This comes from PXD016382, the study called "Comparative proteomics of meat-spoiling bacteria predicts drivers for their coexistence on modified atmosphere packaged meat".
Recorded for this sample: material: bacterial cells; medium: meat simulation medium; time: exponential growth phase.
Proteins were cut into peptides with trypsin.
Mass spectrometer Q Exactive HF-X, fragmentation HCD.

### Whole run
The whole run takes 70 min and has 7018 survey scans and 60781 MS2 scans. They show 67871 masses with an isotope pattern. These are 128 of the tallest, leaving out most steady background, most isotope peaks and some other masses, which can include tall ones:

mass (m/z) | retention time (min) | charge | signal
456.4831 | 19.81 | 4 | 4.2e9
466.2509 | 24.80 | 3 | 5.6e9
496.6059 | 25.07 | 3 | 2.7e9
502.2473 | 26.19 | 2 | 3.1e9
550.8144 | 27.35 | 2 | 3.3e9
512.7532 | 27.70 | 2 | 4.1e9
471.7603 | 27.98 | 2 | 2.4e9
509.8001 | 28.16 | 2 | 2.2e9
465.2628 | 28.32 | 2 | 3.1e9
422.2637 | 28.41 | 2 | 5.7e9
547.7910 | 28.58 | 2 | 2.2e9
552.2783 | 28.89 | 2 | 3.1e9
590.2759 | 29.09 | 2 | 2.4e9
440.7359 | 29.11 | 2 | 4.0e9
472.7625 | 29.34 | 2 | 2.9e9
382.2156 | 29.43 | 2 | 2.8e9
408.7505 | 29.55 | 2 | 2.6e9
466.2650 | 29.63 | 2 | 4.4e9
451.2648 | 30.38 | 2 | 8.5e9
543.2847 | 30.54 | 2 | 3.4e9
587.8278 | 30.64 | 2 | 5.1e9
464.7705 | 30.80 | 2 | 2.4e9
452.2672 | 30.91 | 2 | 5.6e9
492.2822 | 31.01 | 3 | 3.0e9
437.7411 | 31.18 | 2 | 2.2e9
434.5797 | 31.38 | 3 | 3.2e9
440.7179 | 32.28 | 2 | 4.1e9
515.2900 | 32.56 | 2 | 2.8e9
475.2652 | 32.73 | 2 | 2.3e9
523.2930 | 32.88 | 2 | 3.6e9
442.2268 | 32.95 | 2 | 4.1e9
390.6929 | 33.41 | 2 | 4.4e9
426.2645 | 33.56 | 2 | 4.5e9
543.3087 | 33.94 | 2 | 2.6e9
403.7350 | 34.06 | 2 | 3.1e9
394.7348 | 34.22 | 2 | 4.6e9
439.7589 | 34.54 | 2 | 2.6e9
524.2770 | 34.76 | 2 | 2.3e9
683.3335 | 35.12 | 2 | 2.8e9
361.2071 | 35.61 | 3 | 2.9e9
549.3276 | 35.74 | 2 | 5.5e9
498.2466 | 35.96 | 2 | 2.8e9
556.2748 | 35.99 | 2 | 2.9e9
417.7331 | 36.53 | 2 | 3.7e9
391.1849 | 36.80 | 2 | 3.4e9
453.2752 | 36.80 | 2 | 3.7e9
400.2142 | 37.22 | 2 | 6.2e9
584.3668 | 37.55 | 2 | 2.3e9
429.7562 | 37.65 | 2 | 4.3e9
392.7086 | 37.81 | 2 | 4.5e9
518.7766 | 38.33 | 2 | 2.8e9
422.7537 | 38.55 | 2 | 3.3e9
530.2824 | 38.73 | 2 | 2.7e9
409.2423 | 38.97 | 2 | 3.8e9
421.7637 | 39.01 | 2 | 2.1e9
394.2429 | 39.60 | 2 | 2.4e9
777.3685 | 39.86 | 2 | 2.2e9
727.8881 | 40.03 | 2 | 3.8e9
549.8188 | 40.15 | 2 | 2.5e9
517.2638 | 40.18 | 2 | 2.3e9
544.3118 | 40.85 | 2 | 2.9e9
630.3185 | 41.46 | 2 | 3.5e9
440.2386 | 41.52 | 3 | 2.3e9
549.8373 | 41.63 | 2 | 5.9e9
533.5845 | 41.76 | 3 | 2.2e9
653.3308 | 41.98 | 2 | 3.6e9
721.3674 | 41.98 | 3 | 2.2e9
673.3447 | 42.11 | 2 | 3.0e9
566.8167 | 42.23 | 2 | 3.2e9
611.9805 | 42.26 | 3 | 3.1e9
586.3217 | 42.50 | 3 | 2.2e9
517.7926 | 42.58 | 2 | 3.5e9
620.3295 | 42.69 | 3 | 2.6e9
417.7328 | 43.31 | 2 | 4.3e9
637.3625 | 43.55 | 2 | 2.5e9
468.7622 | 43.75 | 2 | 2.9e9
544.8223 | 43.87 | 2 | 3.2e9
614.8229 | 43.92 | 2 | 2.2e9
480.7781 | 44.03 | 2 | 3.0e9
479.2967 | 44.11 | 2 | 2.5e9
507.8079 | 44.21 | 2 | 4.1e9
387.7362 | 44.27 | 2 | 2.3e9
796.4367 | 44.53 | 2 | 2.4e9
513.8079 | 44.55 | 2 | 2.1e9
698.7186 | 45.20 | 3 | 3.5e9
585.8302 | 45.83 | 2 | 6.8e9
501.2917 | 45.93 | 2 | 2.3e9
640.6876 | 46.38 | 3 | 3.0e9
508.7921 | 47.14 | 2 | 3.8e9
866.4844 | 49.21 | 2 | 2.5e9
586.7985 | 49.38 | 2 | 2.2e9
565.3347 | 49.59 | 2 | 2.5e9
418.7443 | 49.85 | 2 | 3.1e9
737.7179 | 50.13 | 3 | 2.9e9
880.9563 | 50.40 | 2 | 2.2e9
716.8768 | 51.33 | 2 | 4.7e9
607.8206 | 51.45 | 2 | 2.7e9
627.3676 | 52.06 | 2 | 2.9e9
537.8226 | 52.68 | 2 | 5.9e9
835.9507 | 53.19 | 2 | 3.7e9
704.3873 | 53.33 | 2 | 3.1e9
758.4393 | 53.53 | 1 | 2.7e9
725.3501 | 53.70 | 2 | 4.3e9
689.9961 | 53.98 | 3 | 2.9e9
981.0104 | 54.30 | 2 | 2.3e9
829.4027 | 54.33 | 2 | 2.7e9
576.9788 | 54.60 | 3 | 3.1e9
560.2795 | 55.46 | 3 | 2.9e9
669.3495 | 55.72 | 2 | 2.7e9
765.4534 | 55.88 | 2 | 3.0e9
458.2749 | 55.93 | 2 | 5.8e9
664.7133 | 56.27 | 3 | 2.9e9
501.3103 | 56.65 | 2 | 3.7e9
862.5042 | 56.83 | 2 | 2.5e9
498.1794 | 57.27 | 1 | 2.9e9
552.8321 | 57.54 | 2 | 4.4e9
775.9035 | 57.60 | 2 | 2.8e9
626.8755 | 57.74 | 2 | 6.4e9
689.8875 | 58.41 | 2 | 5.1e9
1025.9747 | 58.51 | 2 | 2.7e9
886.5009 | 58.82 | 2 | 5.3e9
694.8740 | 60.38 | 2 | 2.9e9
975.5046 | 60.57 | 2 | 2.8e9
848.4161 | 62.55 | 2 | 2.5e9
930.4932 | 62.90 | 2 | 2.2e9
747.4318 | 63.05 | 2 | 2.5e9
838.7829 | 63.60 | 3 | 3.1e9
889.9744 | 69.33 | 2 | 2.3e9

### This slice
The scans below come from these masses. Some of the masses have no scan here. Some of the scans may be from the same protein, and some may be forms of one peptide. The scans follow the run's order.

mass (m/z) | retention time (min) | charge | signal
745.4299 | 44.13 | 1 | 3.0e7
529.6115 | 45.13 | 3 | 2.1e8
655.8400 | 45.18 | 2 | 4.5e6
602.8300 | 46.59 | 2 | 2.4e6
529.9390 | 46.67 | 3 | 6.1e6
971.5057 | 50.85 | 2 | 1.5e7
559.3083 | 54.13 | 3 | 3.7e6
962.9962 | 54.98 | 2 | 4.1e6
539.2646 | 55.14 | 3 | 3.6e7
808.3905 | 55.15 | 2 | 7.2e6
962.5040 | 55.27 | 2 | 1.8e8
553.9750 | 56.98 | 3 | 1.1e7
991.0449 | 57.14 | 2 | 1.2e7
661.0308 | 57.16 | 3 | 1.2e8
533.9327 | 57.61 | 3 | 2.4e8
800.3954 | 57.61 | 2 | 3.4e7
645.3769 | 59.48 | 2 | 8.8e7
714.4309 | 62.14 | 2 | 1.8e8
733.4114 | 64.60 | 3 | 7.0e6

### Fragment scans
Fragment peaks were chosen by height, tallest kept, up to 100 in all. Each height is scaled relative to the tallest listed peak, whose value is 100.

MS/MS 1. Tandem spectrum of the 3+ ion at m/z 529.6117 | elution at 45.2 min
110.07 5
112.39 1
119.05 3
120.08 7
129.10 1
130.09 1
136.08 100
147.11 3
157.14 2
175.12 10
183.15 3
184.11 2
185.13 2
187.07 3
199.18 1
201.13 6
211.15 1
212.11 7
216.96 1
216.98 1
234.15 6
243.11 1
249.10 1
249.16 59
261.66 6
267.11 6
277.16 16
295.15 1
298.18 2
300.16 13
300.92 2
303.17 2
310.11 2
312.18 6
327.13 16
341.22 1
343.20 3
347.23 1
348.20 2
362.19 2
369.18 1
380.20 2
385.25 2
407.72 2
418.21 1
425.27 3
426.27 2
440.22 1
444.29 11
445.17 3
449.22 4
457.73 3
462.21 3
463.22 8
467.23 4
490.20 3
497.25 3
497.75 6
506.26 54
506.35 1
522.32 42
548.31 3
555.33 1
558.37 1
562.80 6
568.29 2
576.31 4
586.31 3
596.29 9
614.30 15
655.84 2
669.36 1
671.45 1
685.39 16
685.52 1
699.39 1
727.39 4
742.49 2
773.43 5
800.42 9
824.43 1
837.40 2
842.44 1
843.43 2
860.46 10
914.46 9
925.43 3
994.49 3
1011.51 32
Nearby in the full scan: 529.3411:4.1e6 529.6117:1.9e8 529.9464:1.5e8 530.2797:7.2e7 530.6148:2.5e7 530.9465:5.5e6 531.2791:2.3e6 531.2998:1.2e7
Possible peptides:
1) YLADIPNDYPIHR (confidence 99%)
From: Aldo/keto reductase (KII88_07465, A0AB35G0I0)
Fragment annotation: imm(H) 110.07 | imm(Y) 136.08 | int. LA-CO 157.14 | y(1) 175.12 | int. IP-CO 183.15 | int. PN-CO 184.11 | int. LA 185.13 | int. AD 187.07 | int. IP 211.15 | int. PN 212.11 | a(2) 249.16 | y(4) 2+ 261.66 | b(2) 277.16 | y(2)-NH3 295.15 | int. LAD 300.16 | y(2) 312.18 | int. PND 327.13 | y(5) 2+ 343.20 | b(3) 348.20 | y(3) 425.27 | int. DIPN 440.22 | y(7)-NH3 2+ 449.22 | y(7) 2+ 457.73 | b(4) 463.22 | int. PNDY 490.20 | y(8)-H2O 2+ 497.25 | y(8)-NH3 2+ 497.75 | y(8) 2+ 506.26 | y(4) 522.32 | a(5) 548.31 | y(9) 2+ 562.80 | b(5) 576.31 | y(11) 2+ 655.84 | y(5) 685.39 | y(6) 800.42 | y(7) 914.46 | y(8)-NH3 994.49 | y(8) 1011.51

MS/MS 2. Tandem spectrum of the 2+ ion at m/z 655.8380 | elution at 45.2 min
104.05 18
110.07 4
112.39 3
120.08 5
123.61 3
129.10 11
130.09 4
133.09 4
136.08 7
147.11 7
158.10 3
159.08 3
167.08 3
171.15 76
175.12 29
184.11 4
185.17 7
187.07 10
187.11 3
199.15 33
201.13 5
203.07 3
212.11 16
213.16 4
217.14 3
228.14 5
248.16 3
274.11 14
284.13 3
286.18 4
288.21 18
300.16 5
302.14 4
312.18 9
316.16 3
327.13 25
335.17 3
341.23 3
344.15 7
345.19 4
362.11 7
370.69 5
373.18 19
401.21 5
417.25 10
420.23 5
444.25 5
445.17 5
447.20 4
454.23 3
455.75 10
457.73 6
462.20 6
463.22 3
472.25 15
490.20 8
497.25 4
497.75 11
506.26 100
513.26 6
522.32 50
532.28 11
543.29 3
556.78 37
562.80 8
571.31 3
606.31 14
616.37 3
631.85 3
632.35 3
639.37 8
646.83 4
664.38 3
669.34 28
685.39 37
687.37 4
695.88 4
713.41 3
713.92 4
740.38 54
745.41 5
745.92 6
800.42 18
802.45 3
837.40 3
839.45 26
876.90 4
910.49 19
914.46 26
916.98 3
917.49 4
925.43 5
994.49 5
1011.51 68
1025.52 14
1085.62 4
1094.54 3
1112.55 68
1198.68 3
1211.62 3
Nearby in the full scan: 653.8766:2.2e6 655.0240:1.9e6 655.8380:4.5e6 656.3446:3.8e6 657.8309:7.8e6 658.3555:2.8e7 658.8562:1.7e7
Against scan 1, this peptide measures about 276.15 Da lighter. The peaks in common include scan 1's y(4), y(5), y(6), y(7), y(7) 2+, y(8), y(8) 2+ and y(9) 2+. Shifted by that mass: scan 1's b(4) to 187.07 (b(2) here), b(5) to 300.16 (b(3) here).
Possible peptides:
1) ADIPNDYPIHR (confidence 99%)
From: Aldo/keto reductase (KII88_07465, A0AB35G0I0)
Fragment annotation: imm(H) 110.07 | imm(Y) 136.08 | y(1)-NH3 158.10 | a(2) 159.08 | y(1) 175.12 | b(2) 187.07 | b(3) 300.16 | y(2) 312.18 | int. PND 327.13 | y(7) 2+ 457.73 | int. PNDY 490.20 | y(8)-H2O 2+ 497.25 | y(8)-NH3 2+ 497.75 | y(8) 2+ 506.26 | y(4) 522.32 | y(9) 2+ 562.80 | prec-H2O 2+ 646.83 | y(5) 685.39 | y(6) 800.42 | y(7) 914.46 | y(8)-NH3 994.49 | y(8) 1011.51

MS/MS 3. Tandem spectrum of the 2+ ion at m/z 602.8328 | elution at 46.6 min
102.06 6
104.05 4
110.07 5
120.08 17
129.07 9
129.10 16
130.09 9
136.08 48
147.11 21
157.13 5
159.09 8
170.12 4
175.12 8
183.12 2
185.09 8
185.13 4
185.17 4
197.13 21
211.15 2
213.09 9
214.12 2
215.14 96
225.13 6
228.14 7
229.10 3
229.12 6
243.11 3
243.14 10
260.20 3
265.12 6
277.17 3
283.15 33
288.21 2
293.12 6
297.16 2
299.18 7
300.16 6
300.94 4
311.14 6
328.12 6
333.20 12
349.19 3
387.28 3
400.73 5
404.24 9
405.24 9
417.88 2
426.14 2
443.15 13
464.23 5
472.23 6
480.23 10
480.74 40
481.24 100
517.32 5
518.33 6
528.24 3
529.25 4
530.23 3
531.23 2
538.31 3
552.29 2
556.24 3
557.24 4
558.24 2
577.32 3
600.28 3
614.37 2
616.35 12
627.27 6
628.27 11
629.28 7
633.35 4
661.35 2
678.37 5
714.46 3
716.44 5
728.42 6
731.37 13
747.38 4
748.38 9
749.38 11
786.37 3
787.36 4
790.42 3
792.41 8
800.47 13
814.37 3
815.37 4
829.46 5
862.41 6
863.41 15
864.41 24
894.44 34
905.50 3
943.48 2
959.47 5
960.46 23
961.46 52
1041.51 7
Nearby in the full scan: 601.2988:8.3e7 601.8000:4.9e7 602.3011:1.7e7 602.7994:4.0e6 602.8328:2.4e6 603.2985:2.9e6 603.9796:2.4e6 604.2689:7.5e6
Possible peptides:
1) LN(+0.98)ALNTIAM(+15.99)AR (confidence 60%)
From: Aldo/keto reductase (KII88_07465, A0AB35G0I0), if the peptide is right
Fragment annotation: imm(M) 104.05 | y(1) 175.12 | b(2) 229.12 | b(3) 300.16 | y(4) 464.23 | y(5) 577.32 | y(6)-CH4SO 614.37 | y(6)-NH3 661.35 | y(6) 678.37 | y(7)-CH4SO 728.42 | y(7) 792.41 | y(8) 905.50

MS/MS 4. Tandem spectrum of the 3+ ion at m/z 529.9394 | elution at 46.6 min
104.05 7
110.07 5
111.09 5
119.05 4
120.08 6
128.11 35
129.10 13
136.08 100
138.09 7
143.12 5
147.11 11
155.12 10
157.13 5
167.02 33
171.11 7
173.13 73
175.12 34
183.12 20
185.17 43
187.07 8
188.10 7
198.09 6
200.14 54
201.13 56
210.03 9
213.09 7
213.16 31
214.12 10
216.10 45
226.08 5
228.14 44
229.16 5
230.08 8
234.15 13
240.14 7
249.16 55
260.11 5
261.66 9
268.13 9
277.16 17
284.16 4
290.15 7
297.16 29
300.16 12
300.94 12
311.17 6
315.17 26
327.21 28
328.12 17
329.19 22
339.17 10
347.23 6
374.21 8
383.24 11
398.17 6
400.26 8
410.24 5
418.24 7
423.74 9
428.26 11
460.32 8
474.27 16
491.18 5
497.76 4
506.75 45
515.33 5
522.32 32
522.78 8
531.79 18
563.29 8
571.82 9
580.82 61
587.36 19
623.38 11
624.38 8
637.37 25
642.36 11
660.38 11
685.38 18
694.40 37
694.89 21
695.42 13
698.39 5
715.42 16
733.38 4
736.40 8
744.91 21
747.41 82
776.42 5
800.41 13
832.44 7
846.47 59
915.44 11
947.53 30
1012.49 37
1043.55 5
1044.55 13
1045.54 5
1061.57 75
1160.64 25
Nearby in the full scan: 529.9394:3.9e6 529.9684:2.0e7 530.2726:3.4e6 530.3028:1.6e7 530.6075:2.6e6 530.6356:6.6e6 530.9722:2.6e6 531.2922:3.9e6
Against scan 1, the neutral mass is about 0.98 Da heavier. The peaks in common include scan 1's b(2), y(1), y(4), y(4) 2+, y(5) and y(6). Moved by the same mass, divided by the ion's charge: that scan's y(7) to 915.44, y(8) to 1012.49, y(8) 2+ to 506.75, y(9) 2+ to 563.29.
Possible peptides:
1) YLADIPN(+0.98)DYPIHR (confidence 95%)
From: Aldo/keto reductase (KII88_07465, A0AB35G0I0)
Fragment annotation: imm(H) 110.07 | imm(Y) 136.08 | y(1) 175.12 | a(2) 249.16 | y(4) 2+ 261.66 | b(2) 277.16 | int. LAD 300.16 | int. PN(+0.98)D 328.12 | int. PN(+0.98)DY 491.18 | y(8) 2+ 506.75 | y(4) 522.32 | y(9) 2+ 563.29 | y(5) 685.38 | y(6) 800.41 | y(7) 915.44 | y(8) 1012.49

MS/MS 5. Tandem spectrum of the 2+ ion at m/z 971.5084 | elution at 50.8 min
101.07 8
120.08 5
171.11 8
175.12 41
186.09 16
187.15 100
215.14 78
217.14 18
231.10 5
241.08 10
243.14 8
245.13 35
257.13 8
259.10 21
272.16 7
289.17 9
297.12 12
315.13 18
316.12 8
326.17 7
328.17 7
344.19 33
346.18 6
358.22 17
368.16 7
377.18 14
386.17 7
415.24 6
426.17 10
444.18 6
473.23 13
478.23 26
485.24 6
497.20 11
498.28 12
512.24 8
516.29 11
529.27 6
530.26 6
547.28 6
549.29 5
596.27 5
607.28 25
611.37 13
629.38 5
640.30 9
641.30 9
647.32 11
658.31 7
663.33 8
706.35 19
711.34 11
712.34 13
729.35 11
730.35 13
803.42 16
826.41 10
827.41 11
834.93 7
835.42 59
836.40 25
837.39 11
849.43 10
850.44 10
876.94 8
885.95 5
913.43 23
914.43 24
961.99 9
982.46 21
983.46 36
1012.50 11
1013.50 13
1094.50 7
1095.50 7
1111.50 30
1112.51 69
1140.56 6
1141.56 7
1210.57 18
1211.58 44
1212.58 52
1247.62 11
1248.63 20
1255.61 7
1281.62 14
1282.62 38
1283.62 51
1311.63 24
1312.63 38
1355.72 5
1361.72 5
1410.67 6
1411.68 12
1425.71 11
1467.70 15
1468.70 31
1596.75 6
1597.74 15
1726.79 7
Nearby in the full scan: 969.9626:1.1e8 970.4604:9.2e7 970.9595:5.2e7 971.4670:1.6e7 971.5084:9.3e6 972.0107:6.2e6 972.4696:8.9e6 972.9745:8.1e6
Possible peptides:
1) LGTPFIGN(+0.98)QVSYNM(+15.99)LNR selected as M+1 (confidence 75%)
2) LGTPFIGNQVSYNM(+15.99)LNR selected as M+2 (confidence 5%)
The extra dalton could be deamidation or an isotope peak.
From: Aldo/keto reductase (KII88_07465, A0AB35G0I0)
Fragment annotation (first sequence): imm(Q) 101.07 | imm(F) 120.08 | b(2) 171.11 | y(1) 175.12 | b(3) 272.16 | y(2) 289.17 | b(5)-H2O 498.28 | b(5) 516.29 | y(4) 549.29 | b(6)-H2O 611.37 | y(5) 663.33 | y(14)-H2O 2+ 826.41 | y(14) 2+ 835.42 | y(7)-CH4SO 849.43 | y(7)-CH4SO iso1 850.44 | y(15)-H2O 2+ 876.94 | y(7) 913.43 | y(7) iso1 914.43 | prec-H2O 2+ 961.99 | y(8) 1012.50 | y(8) iso1 1013.50 | y(9) 1140.56 | y(9) iso1 1141.56

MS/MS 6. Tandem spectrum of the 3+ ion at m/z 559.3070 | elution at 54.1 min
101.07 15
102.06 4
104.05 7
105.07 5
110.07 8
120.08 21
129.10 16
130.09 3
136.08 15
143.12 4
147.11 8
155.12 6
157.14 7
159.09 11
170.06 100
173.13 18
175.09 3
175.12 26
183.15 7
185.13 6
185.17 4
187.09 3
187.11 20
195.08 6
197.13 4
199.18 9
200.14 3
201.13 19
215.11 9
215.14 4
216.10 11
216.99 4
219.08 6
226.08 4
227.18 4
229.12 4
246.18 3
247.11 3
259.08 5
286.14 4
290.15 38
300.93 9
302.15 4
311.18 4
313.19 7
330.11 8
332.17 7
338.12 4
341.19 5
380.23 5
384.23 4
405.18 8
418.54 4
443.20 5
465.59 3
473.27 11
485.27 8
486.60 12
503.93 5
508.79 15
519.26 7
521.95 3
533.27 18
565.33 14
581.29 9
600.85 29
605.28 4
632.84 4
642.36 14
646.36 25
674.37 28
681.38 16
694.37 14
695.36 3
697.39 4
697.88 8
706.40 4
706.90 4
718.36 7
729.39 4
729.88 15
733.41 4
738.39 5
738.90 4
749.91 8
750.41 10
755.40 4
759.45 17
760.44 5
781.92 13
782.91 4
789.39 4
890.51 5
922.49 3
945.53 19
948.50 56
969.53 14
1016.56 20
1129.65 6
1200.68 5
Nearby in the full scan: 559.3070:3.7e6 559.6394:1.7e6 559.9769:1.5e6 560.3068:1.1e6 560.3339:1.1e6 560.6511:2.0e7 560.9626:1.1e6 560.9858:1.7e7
Possible peptides:
1) LSQM(+15.99)ALAWLLKDDR (confidence 99%)
From: Aldo/keto reductase (KII88_07465, A0AB35G0I0)
Fragment annotation: imm(Q) 101.07 | imm(M) 104.05 | imm(W) 159.09 | a(2) 173.13 | y(1) 175.12 | b(2) 201.13 | y(2) 290.15 | b(3)-H2O 311.18 | int. M(+15.99)AL 332.17 | y(6) 2+ 380.23 | y(3) 405.18 | y(7) 2+ 473.27 | y(8) 2+ 508.79 | y(4) 533.27 | y(9) 2+ 565.33 | y(10) 2+ 600.85 | y(11)-CH4SO 2+ 642.36 | y(5) 646.36 | y(11) 2+ 674.37 | y(12)-CH4SO 2+ 706.40 | y(12)-CH4SO 2+ iso1 706.90 | y(12)-H2O 2+ 729.39 | y(12)-NH3 2+ 729.88 | y(12) 2+ 738.39 | y(13)-CH4SO 2+ 749.91 | y(13)-CH4SO 2+ iso1 750.41 | y(6) 759.45 | y(13) 2+ 781.92 | y(7) 945.53 | y(8) 1016.56 | y(9) 1129.65 | y(10) 1200.68

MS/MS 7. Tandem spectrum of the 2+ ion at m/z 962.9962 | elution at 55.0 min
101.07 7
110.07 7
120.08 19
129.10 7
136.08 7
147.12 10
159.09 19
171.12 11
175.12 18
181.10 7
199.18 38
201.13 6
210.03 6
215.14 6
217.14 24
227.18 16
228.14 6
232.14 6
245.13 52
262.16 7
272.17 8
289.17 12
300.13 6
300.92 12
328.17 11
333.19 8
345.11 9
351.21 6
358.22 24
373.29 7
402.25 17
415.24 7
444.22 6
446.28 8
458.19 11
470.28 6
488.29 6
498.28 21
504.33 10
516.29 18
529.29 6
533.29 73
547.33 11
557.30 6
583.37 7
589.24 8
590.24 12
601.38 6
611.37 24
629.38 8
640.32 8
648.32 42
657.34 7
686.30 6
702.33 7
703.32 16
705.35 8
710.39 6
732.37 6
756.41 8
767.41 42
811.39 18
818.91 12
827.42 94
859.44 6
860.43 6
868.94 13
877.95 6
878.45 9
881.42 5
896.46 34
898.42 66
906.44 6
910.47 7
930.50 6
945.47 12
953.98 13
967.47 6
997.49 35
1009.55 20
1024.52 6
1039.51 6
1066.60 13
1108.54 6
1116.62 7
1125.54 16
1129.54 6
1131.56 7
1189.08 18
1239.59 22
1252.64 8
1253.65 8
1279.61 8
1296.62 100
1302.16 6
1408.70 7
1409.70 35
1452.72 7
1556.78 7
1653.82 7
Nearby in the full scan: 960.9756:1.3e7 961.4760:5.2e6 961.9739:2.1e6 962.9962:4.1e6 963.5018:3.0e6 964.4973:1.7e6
Possible peptides:
1) LGTPFIGNQVSYN(+0.98)MLNR (confidence 99%)
From: Aldo/keto reductase (KII88_07465, A0AB35G0I0)
Fragment annotation: imm(Q) 101.07 | imm(F) 120.08 | imm(Y) 136.08 | b(2) 171.12 | y(1) 175.12 | int. PF-CO 217.14 | int. QV 228.14 | int. PF 245.13 | b(3) 272.17 | y(2) 289.17 | b(4)-H2O 351.21 | int. PFI 358.22 | y(3) 402.25 | int. PFIG 415.24 | a(5) 488.29 | b(5)-H2O 498.28 | b(5) 516.29 | y(4) 533.29 | a(6) 601.38 | b(6)-H2O 611.37 | b(6) 629.38 | y(5) 648.32 | int. PFIGNQ 657.34 | y(12) 2+ 705.35 | y(6) 811.39 | y(14)-NH3 2+ 818.91 | y(14) 2+ 827.42 | y(15)-H2O 2+ 868.94 | y(15) 2+ 877.95 | y(15) 2+ iso1 878.45 | y(7) 898.42 | prec-H2O 2+ 953.98 | y(8) 997.49 | b(10)-H2O 1009.55 | y(10) 1239.59 | y(11) 1296.62 | y(12) 1409.70 | y(13) 1556.78 | y(14) 1653.82

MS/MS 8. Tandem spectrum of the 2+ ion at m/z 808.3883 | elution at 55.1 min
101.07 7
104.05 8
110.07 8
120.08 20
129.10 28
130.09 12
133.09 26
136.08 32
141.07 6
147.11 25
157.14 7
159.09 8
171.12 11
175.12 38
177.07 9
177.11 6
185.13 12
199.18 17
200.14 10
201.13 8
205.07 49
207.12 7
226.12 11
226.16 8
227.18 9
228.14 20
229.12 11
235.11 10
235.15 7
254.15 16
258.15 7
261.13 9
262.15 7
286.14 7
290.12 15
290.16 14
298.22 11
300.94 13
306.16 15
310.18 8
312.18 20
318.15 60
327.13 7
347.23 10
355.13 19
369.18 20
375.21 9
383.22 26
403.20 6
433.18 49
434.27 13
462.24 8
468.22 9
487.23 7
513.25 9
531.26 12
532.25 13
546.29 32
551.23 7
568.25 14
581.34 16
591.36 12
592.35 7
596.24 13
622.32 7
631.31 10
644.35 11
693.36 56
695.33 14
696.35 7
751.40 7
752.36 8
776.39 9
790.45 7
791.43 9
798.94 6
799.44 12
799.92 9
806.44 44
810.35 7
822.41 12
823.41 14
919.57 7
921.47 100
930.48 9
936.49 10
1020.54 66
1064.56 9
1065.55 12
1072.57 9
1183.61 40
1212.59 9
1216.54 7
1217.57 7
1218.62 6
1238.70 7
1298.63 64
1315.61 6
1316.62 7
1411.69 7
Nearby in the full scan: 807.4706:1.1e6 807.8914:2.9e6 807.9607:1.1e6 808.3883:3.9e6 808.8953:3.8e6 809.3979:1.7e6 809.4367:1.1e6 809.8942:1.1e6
Possible peptides:
1) M(+15.99)GLDYVDIFYAHR (confidence 90%)
From: Aldo/keto reductase (KII88_07465, A0AB35G0I0)
Fragment annotation: imm(M) 104.05 | imm(H) 110.07 | imm(F) 120.08 | imm(Y) 136.08 | b(2)-CH4SO 141.07 | int. GL 171.12 | y(1) 175.12 | a(2) 177.07 | int. LD-CO 201.13 | b(2) 205.07 | int. YA-CO 207.12 | int. LD 229.12 | int. YA 235.11 | b(3)-CH4SO 254.15 | int. GLD 286.14 | a(3) 290.16 | y(2) 312.18 | b(3) 318.15 | b(4)-CH4SO 369.18 | y(3) 383.22 | b(4) 433.18 | b(5)-CH4SO 532.25 | y(4) 546.29 | a(5) 568.25 | b(5) 596.24 | y(5) 693.36 | prec-CH4SO 2+ 776.39 | y(6) 806.44 | b(7) 810.35 | y(7) 921.47 | y(8) 1020.54 | y(9) 1183.61 | y(10) 1298.63

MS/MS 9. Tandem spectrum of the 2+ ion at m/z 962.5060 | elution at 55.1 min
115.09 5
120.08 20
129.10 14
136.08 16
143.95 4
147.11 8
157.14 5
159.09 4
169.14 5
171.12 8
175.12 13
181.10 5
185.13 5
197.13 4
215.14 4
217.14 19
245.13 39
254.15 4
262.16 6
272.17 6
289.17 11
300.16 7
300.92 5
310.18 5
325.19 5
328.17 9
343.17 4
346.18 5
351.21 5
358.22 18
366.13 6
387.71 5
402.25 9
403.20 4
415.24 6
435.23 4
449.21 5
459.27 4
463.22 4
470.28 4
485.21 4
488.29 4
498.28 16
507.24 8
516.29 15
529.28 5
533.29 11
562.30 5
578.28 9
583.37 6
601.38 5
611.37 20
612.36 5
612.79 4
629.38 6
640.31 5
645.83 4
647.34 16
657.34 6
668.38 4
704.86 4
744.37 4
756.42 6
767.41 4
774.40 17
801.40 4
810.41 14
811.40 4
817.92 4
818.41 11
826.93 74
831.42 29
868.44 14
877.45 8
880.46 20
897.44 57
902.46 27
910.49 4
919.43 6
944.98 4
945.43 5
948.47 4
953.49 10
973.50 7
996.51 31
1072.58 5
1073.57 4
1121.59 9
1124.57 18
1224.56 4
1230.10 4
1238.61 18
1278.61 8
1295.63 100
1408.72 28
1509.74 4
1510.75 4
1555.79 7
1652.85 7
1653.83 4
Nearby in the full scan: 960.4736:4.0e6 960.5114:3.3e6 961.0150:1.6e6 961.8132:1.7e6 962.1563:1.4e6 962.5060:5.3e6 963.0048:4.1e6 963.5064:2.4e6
Compared with scan 7, this peptide measures about 0.98 Da lighter. Recurring here: scan 7's b(2), b(3), b(5), b(6), y(1), y(2), y(3) and y(4). Shifted by that mass: scan 7's y(5) to 647.34, y(6) to 810.41, y(7) to 897.44, y(8) to 996.51, y(10) to 1238.61.
Possible peptides:
1) LGTPFIGNQVSYNMLNR (confidence 99%)
From: Aldo/keto reductase (KII88_07465, A0AB35G0I0)
Fragment annotation: imm(F) 120.08 | imm(Y) 136.08 | b(2) 171.12 | y(1) 175.12 | int. PF-CO 217.14 | int. PF 245.13 | b(3)-H2O 254.15 | b(3) 272.17 | y(2) 289.17 | int. TPF-H2O 328.17 | int. TPF 346.18 | b(4)-H2O 351.21 | int. PFI 358.22 | y(3) 402.25 | int. GTPF 403.20 | int. PFIG 415.24 | int. TPFI 459.27 | a(5) 488.29 | b(5)-H2O 498.28 | b(5) 516.29 | int. PFIGN 529.28 | y(4) 533.29 | a(6) 601.38 | b(6)-H2O 611.37 | b(6) 629.38 | y(5) 647.34 | b(7)-H2O 668.38 | y(12) 2+ 704.86 | y(6) 810.41 | y(14)-H2O 2+ 817.92 | y(14)-NH3 2+ 818.41 | y(14) 2+ 826.93 | y(15)-H2O 2+ 868.44 | y(15) 2+ 877.45 | y(7) 897.44 | b(9)-H2O 910.49 | prec-H2O 2+ 953.49 | y(8) 996.51 | y(9) 1124.57 | y(10) 1238.61 | y(11)-NH3 1278.61 | y(11) 1295.63 | y(12) 1408.72 | y(13) 1555.79 | y(14) 1652.85

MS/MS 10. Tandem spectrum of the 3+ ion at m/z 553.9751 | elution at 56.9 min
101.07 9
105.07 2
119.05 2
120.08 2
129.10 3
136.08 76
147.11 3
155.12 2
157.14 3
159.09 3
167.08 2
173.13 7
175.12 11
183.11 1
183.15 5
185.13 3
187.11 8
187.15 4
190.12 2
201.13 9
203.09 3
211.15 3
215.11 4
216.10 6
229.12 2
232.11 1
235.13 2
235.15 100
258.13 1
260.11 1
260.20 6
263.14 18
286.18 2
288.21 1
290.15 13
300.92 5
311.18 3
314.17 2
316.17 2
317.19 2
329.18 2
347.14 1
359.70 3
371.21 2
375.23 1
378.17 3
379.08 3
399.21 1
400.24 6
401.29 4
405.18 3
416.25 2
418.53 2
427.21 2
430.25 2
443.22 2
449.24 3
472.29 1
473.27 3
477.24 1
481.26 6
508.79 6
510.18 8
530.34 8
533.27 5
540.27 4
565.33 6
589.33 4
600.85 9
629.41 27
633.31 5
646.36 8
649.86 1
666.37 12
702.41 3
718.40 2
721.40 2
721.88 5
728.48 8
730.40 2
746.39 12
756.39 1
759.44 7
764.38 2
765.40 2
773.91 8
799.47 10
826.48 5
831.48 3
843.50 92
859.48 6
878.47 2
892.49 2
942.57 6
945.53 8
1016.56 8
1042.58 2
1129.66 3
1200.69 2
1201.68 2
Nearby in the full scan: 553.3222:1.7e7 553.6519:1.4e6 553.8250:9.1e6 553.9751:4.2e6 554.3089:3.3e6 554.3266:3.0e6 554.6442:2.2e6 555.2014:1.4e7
Compared with scan 6, the neutral mass is about 16.00 Da lighter. Recurring here: that scan's y(7), y(7) 2+, y(8), y(8) 2+, y(9), y(9) 2+, y(10) and y(10) 2+. Shifted by that mass, divided by the ion's charge: that scan's y(11) 2+ to 666.37, y(12) 2+ to 730.40, y(13) 2+ to 773.91.
Possible peptides:
1) LSQMALAWLLKDDR (confidence 99%)
From: Aldo/keto reductase (KII88_07465, A0AB35G0I0)
Fragment annotation: imm(Q) 101.07 | imm(W) 159.09 | a(2) 173.13 | y(1) 175.12 | b(2)-H2O 183.11 | b(2) 201.13 | y(2) 290.15 | b(3)-H2O 311.18 | int. MAL 316.17 | b(3) 329.18 | int. SQM 347.14 | int. LAW 371.21 | y(3) 405.18 | y(7) 2+ 473.27 | y(8) 2+ 508.79 | y(4) 533.27 | y(9) 2+ 565.33 | y(10) 2+ 600.85 | y(5) 646.36 | y(11) 2+ 666.37 | y(12)-H2O 2+ 721.40 | y(12)-NH3 2+ 721.88 | y(12) 2+ 730.40 | y(6) 759.44 | y(13)-NH3 2+ 765.40 | y(13) 2+ 773.91 | y(7) 945.53 | y(8) 1016.56 | y(9) 1129.66 | y(10) 1200.69
Likely co-fragmented peptide: AFREELLPLVDDIK/3 at m/z 553.32, with y(1) 147.11 | y(2) 260.20 | y(3) 375.23 | y(5) 589.33 | b(5) 633.31 | y(6) 702.41 | b(6) 746.39 | y(7) 799.47 | b(7) 859.48

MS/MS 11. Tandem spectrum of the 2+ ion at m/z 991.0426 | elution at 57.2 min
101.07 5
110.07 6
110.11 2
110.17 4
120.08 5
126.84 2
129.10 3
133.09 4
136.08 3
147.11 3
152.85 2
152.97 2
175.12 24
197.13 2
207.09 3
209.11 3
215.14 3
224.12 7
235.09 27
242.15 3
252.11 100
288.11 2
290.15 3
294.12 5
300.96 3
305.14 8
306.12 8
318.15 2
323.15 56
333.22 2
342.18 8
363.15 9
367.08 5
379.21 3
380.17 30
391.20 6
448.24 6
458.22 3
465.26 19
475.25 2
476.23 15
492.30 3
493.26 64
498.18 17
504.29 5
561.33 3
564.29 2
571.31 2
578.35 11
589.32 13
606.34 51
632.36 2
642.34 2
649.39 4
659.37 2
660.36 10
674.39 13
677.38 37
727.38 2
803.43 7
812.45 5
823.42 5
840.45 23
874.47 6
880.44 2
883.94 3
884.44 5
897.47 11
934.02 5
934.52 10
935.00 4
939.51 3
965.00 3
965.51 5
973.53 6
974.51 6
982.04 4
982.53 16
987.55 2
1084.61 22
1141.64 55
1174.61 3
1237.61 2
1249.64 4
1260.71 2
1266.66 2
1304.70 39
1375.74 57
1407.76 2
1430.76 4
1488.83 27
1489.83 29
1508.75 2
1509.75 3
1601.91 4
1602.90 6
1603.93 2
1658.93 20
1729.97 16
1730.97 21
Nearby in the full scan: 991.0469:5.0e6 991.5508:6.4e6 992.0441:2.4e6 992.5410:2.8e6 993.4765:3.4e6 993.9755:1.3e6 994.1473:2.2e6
Possible peptides:
1) NHAGLIAYGPLAEGLLTDR (confidence 99%)
From: Aldo/keto reductase (KII88_07465, A0AB35G0I0)
Fragment annotation: imm(H) 110.07 | imm(Y) 136.08 | y(1) 175.12 | int. LT-H2O 197.13 | int. HA 209.11 | int. LT 215.14 | a(2) 224.12 | b(2)-NH3 235.09 | int. AGL 242.15 | b(2) 252.11 | y(2) 290.15 | b(3)-H2O 305.14 | b(3)-NH3 306.12 | int. YGP 318.15 | b(3) 323.15 | b(4)-NH3 363.15 | int. HAGL 379.21 | b(4) 380.17 | y(3) 391.20 | a(5) 465.26 | b(5)-H2O 475.25 | b(5)-NH3 476.23 | b(5) 493.26 | y(4) 504.29 | a(6) 578.35 | b(6)-NH3 589.32 | b(6) 606.34 | a(7) 649.39 | b(7)-H2O 659.37 | b(7)-NH3 660.36 | y(6) 674.39 | b(7) 677.38 | y(7) 803.43 | a(8) 812.45 | b(8)-NH3 823.42 | b(8) 840.45 | y(8) 874.47 | b(9)-NH3 880.44 | b(9) 897.47 | y(18) 2+ 934.02 | y(18) 2+ iso1 934.52 | prec-H2O 2+ 982.04 | prec-NH3 2+ 982.53 | y(9) 987.55 | y(10) 1084.61 | y(11) 1141.64 | y(12) 1304.70 | y(13) 1375.74 | y(14) 1488.83 | y(14) iso1 1489.83 | y(15) 1601.91 | y(15) iso1 1602.90 | y(16) 1658.93 | y(17) 1729.97 | y(17) iso1 1730.97

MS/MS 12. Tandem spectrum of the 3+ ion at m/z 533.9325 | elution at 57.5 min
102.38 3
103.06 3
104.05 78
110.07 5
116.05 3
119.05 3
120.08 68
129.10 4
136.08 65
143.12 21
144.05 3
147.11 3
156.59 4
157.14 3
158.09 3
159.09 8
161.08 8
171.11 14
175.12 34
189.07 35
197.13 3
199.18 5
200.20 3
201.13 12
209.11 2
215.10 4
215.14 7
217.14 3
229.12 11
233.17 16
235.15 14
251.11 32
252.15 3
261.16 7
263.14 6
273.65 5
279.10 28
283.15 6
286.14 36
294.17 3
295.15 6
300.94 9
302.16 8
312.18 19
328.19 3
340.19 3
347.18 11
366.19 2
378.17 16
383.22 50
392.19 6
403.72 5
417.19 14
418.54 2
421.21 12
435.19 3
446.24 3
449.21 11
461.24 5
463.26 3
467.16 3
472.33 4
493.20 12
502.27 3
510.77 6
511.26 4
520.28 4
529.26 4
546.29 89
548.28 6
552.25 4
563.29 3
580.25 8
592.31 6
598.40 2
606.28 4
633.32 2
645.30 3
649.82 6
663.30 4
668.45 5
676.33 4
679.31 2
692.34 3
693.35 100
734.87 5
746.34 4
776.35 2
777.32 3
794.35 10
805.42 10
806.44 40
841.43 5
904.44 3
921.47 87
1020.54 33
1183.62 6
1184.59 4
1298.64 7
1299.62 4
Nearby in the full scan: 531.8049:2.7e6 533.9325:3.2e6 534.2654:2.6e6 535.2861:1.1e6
Compared with scan 8, the neutral mass is about 15.99 Da lighter. Shared peaks include scan 8's y(3), y(4), y(5), y(6), y(7), y(8), y(9) and y(10). Shifted by that mass: that scan's b(3) to 302.16, b(4) to 417.19, b(5) to 580.25, b(7) to 794.35.
Possible peptides:
1) MGLDYVDIFYAHR (confidence 99%)
From: Aldo/keto reductase (KII88_07465, A0AB35G0I0)
Fragment annotation: imm(M) 104.05 | imm(H) 110.07 | imm(F) 120.08 | imm(Y) 136.08 | int. GL-CO 143.12 | y(2) 2+ 156.59 | y(1)-NH3 158.09 | a(2) 161.08 | int. GL 171.11 | y(1) 175.12 | b(2) 189.07 | int. LD-CO 201.13 | int. AH 209.11 | int. VD 215.10 | int. LD 229.12 | int. IF-CO 233.17 | int. YV-CO 235.15 | int. DY-CO 251.11 | int. IF 261.16 | int. YV 263.14 | y(4) 2+ 273.65 | int. DY 279.10 | int. GLD 286.14 | y(2)-H2O 294.17 | y(2)-NH3 295.15 | b(3) 302.16 | y(2) 312.18 | int. VDI 328.19 | y(5) 2+ 347.18 | y(3)-NH3 366.19 | int. DYV 378.17 | y(3) 383.22 | int. LDY 392.19 | y(6) 2+ 403.72 | b(4) 417.19 | int. GLDY 449.21 | y(7) 2+ 461.24 | int. DYVD 493.20 | y(8) 2+ 510.77 | y(4)-NH3 529.26 | y(4) 546.29 | a(5) 552.25 | b(5) 580.25 | y(9) 2+ 592.31 | y(10) 2+ 649.82 | y(5)-NH3 676.33 | b(6) 679.31 | y(5) 693.35 | y(12) 2+ 734.87 | b(7)-H2O 776.35 | b(7) 794.35 | y(6) 806.44 | y(7)-NH3 904.44 | y(7) 921.47 | y(8) 1020.54 | y(9) 1183.62 | y(10) 1298.64

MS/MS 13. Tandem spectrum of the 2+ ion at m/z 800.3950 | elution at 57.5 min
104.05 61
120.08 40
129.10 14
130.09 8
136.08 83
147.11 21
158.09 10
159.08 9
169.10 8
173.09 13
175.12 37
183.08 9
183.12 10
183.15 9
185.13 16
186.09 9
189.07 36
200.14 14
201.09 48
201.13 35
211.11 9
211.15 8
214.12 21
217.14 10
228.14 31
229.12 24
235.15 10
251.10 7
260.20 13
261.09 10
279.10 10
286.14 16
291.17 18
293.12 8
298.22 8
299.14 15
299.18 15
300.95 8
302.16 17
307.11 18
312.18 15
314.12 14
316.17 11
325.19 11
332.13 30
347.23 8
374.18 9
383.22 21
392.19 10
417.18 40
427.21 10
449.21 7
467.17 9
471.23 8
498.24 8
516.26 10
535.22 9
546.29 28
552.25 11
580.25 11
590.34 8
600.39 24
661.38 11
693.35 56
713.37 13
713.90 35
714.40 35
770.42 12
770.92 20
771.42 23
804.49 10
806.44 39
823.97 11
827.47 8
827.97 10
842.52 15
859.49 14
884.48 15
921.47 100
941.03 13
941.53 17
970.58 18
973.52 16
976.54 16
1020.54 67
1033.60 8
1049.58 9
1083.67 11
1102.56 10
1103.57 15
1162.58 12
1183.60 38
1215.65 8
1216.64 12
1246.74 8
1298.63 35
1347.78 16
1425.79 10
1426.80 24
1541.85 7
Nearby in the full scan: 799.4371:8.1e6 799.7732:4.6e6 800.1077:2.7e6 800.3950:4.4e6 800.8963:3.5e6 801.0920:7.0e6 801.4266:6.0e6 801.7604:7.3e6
Same neutral mass as scan 12, at another charge and at about the same time. Shared peaks include that scan's y(3), y(4), y(5), y(6), y(7), y(8), y(9) and y(10).
Possible peptides:
1) MGLDYVDIFYAHR (confidence 99%)
From: Aldo/keto reductase (KII88_07465, A0AB35G0I0)
Fragment annotation: imm(M) 104.05 | imm(F) 120.08 | imm(Y) 136.08 | y(1)-NH3 158.09 | y(1) 175.12 | b(2) 189.07 | int. GLD 286.14 | b(3) 302.16 | y(2) 312.18 | y(3) 383.22 | b(4) 417.18 | int. GLDY 449.21 | y(4) 546.29 | b(5) 580.25 | y(5) 693.35 | y(6) 806.44 | y(7) 921.47 | y(8) 1020.54 | y(9) 1183.60 | y(10) 1298.63
Likely co-fragmented peptide: EVYYEANAITYLQELPSIKR/3 at m/z 800.76, with b(2) 229.12 | b(3) 392.19 | y(5) 600.39 | y(7) 842.52 | y(8) 970.58 | y(9) 1083.67 | y(10) 1246.74 | y(11) 1347.78

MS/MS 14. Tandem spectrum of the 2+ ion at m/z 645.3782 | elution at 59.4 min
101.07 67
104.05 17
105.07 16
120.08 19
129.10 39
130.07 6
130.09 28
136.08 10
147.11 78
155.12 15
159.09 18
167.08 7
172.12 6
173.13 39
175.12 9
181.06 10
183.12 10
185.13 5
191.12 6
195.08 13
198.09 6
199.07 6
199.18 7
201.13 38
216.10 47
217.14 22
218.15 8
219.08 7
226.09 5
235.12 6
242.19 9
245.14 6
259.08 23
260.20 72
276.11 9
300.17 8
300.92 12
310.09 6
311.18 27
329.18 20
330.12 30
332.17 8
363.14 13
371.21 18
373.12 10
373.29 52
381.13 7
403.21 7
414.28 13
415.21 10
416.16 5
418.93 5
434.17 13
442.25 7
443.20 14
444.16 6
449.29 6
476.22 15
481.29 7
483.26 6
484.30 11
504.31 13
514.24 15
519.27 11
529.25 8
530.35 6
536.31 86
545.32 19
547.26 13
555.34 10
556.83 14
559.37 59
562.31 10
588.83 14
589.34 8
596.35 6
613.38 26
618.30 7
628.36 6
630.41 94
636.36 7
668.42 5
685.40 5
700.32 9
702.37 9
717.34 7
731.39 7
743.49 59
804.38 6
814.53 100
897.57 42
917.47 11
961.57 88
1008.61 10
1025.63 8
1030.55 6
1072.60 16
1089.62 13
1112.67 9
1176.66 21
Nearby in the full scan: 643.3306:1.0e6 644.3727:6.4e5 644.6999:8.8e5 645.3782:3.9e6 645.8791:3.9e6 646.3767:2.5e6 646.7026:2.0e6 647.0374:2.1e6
Relative to scan 6, this peptide measures about 386.16 Da lighter. The peaks in common include scan 6's b(2). Moved by the same mass: that scan's y(4) to 147.11 (y(1) here), y(5) to 260.20 (y(2) here), y(6) to 373.29 (y(3) here), y(7) to 559.37 (y(4) here), y(8) to 630.41 (y(5) here).
Possible peptides:
1) LSQM(+15.99)ALAWLLK (confidence 99%)
From: Aldo/keto reductase (KII88_07465, A0AB35G0I0)
Fragment annotation: imm(Q) 101.07 | imm(M) 104.05 | y(1)-H2O 129.10 | y(1)-NH3 130.09 | y(1) 147.11 | imm(W) 159.09 | a(2) 173.13 | b(2)-H2O 183.12 | int. AL 185.13 | int. SQ-H2O 198.09 | b(2) 201.13 | int. SQ 216.10 | int. M(+15.99)A 219.08 | y(2)-H2O 242.19 | y(2) 260.20 | int. QM(+15.99) 276.11 | b(3)-H2O 311.18 | b(3) 329.18 | int. M(+15.99)AL 332.17 | int. SQM(+15.99) 363.14 | int. LAW 371.21 | y(3) 373.29 | int. M(+15.99)ALA 403.21 | int. SQM(+15.99)A 434.17 | int. ALAW 442.25 | y(8)-CH4SO 2+ 449.29 | b(4) 476.22 | y(8) 2+ 481.29 | b(5)-CH4SO 483.26 | int. LAWL 484.30 | a(5) 519.27 | b(5)-H2O 529.25 | y(9) 2+ 545.32 | b(5) 547.26 | y(10)-CH4SO 2+ 556.83 | y(4) 559.37 | y(10) 2+ 588.83 | b(6)-CH4SO 596.35 | y(5)-NH3 613.38 | y(5) 630.41 | b(7) 731.39 | y(6) 743.49 | y(7) 814.53 | y(8)-CH4SO 897.57 | b(8) 917.47 | y(8) 961.57 | y(9)-CH4SO 1025.63 | b(9) 1030.55 | y(9)-NH3 1072.60 | y(9) 1089.62 | y(10) 1176.66

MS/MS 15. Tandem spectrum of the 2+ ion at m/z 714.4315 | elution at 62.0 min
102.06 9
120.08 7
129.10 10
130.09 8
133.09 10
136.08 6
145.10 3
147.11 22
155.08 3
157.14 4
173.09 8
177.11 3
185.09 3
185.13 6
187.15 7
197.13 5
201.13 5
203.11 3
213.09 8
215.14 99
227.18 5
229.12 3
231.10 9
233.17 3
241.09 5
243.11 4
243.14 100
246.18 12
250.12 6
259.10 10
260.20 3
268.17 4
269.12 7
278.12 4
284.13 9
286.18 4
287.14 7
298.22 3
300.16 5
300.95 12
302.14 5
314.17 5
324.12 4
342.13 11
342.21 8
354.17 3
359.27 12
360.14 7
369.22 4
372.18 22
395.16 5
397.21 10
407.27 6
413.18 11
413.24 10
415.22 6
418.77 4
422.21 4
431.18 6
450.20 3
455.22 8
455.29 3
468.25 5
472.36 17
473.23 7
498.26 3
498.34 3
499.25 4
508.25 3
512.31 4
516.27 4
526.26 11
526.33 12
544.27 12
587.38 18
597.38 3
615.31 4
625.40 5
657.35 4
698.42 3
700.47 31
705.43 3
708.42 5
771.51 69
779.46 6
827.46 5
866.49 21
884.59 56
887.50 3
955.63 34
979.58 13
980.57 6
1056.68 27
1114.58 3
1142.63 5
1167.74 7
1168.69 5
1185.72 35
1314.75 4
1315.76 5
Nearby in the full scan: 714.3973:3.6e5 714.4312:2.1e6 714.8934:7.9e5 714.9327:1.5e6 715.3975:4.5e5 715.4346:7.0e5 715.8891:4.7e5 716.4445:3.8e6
Possible peptides:
1) LEETALALDLLVK (confidence 99%)
From: Aldo/keto reductase (KII88_07465, A0AB35G0I0)
Fragment annotation: imm(E) 102.06 | y(1)-H2O 129.10 | y(1)-NH3 130.09 | y(1) 147.11 | int. AL-CO 157.14 | int. AL 185.13 | int. LD-CO 201.13 | int. ET-CO 203.11 | int. ET-H2O 213.09 | a(2) 215.14 | int. LL 227.18 | int. LD 229.12 | int. ET 231.10 | int. EE-H2O 241.09 | b(2) 243.14 | y(2) 246.18 | int. EE 259.10 | int. TAL-H2O 268.17 | int. ETA-H2O 284.13 | int. TAL 286.18 | int. LAL 298.22 | int. ALD 300.16 | int. ETA 302.14 | int. EET-H2O 342.13 | int. LDL 342.21 | b(3)-H2O 354.17 | y(3) 359.27 | int. EET 360.14 | b(3) 372.18 | int. LALD 413.24 | int. ETAL 415.22 | int. EETA 431.18 | b(4)-H2O 455.22 | int. LDLL 455.29 | y(4) 472.36 | b(4) 473.23 | a(5) 516.27 | b(5)-H2O 526.26 | b(5) 544.27 | y(5) 587.38 | b(6) 657.35 | y(6) 700.47 | y(7) 771.51 | y(8) 884.59 | y(9) 955.63 | y(10) 1056.68 | y(11)-NH3 1168.69 | y(11) 1185.72
Likely co-fragmented peptide: ATNYLSAGMIFLK/2 at m/z 714.90, with b(2) 173.09 | y(2) 260.20 | b(3) 287.14 | y(3) 407.27 | b(4) 450.20 | y(6) 708.42 | y(7) 779.46 | y(8) 866.49 | y(9) 979.58

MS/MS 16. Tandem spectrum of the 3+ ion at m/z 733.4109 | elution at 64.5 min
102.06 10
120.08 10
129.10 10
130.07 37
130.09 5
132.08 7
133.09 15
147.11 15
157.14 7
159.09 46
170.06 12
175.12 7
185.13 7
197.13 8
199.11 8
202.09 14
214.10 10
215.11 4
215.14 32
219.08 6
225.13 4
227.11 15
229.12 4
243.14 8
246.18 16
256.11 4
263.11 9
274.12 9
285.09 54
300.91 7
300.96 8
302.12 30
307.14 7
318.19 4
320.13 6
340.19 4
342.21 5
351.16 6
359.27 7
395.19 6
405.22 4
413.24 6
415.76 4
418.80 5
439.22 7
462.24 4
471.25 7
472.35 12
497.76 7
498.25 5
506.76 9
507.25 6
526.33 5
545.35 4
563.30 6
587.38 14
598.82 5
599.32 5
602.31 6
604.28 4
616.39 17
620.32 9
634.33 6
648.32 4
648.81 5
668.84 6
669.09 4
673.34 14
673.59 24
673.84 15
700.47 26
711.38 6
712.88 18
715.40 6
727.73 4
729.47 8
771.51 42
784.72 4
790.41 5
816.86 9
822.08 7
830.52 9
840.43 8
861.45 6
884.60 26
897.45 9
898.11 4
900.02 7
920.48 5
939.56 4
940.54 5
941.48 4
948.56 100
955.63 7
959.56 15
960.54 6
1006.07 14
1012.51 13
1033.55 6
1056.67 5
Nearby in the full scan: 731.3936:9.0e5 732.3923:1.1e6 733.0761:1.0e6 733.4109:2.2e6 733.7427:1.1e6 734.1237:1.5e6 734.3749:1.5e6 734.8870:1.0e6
Possible peptides:
1) WDPNTRLEETALALDLLVK selected as M+1 (confidence 99%)
From: Aldo/keto reductase (KII88_07465, A0AB35G0I0)
Fragment annotation: imm(E) 102.06 | y(1)-H2O 129.10 | y(1)-NH3 130.09 | y(1) 147.11 | imm(W) 159.09 | y(2) 246.18 | a(2) 274.12 | b(2) 302.12 | int. LDL 342.21 | y(3) 359.27 | int. LALD 413.24 | y(4) 472.35 | b(8)-NH3 2+ 498.25 | y(5) 587.38 | b(11)-H2O 2+ 648.32 | b(11)-NH3 2+ 648.81 | y(6) 700.47 | int. PNTRLE 711.38 | y(7) 771.51 | y(8) 884.60 | y(16) 2+ 900.02 | y(17)-H2O 2+ 939.56 | y(17) 2+ 948.56 | y(9) 955.63 | y(18) 2+ 1006.07 | b(8) 1012.51 | y(10) 1056.67

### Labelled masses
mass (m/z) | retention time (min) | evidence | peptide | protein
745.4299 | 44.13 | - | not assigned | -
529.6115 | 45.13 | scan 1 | YLADIPNDYPIHR | Aldo/keto reductase (A0AB35G0I0)
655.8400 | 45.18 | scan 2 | ADIPNDYPIHR | Aldo/keto reductase (A0AB35G0I0)
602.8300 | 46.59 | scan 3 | LN(+0.98)ALNTIAM(+15.99)AR (uncertain) | Aldo/keto reductase (A0AB35G0I0), if the peptide is right
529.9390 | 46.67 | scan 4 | YLADIPN(+0.98)DYPIHR | Aldo/keto reductase (A0AB35G0I0)
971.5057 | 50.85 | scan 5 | LGTPFIGN(+0.98)QVSYNM(+15.99)LNR selected as M+1 (uncertain) | Aldo/keto reductase (A0AB35G0I0)
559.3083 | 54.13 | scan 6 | LSQM(+15.99)ALAWLLKDDR | Aldo/keto reductase (A0AB35G0I0)
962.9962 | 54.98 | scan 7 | LGTPFIGNQVSYN(+0.98)MLNR | Aldo/keto reductase (A0AB35G0I0)
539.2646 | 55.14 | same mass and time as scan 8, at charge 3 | M(+15.99)GLDYVDIFYAHR | Aldo/keto reductase (A0AB35G0I0)
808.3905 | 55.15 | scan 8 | M(+15.99)GLDYVDIFYAHR | Aldo/keto reductase (A0AB35G0I0)
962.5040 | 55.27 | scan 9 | LGTPFIGNQVSYNMLNR | Aldo/keto reductase (A0AB35G0I0)
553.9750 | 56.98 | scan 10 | LSQMALAWLLKDDR | Aldo/keto reductase (A0AB35G0I0)
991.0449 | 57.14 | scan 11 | NHAGLIAYGPLAEGLLTDR | Aldo/keto reductase (A0AB35G0I0)
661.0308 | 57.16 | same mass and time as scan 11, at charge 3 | NHAGLIAYGPLAEGLLTDR | Aldo/keto reductase (A0AB35G0I0)
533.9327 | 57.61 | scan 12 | MGLDYVDIFYAHR | Aldo/keto reductase (A0AB35G0I0)
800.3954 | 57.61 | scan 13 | MGLDYVDIFYAHR | Aldo/keto reductase (A0AB35G0I0)
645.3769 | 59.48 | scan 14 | LSQM(+15.99)ALAWLLK | Aldo/keto reductase (A0AB35G0I0)
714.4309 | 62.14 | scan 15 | LEETALALDLLVK | Aldo/keto reductase (A0AB35G0I0)
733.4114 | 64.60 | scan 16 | WDPNTRLEETALALDLLVK selected as M+1 | Aldo/keto reductase (A0AB35G0I0)

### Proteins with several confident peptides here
- Scans 1, 2, 4, 5, 6, 7, 8, 9, 10, 11, 12, 13, 14, 15 and 16: 9 peptides of Aldo/keto reductase (KII88_07465, A0AB35G0I0). These scans cover residues 127-158, 185-201, 215-246 and 277-290 of its 330 residues. Scan 3 may belong here too.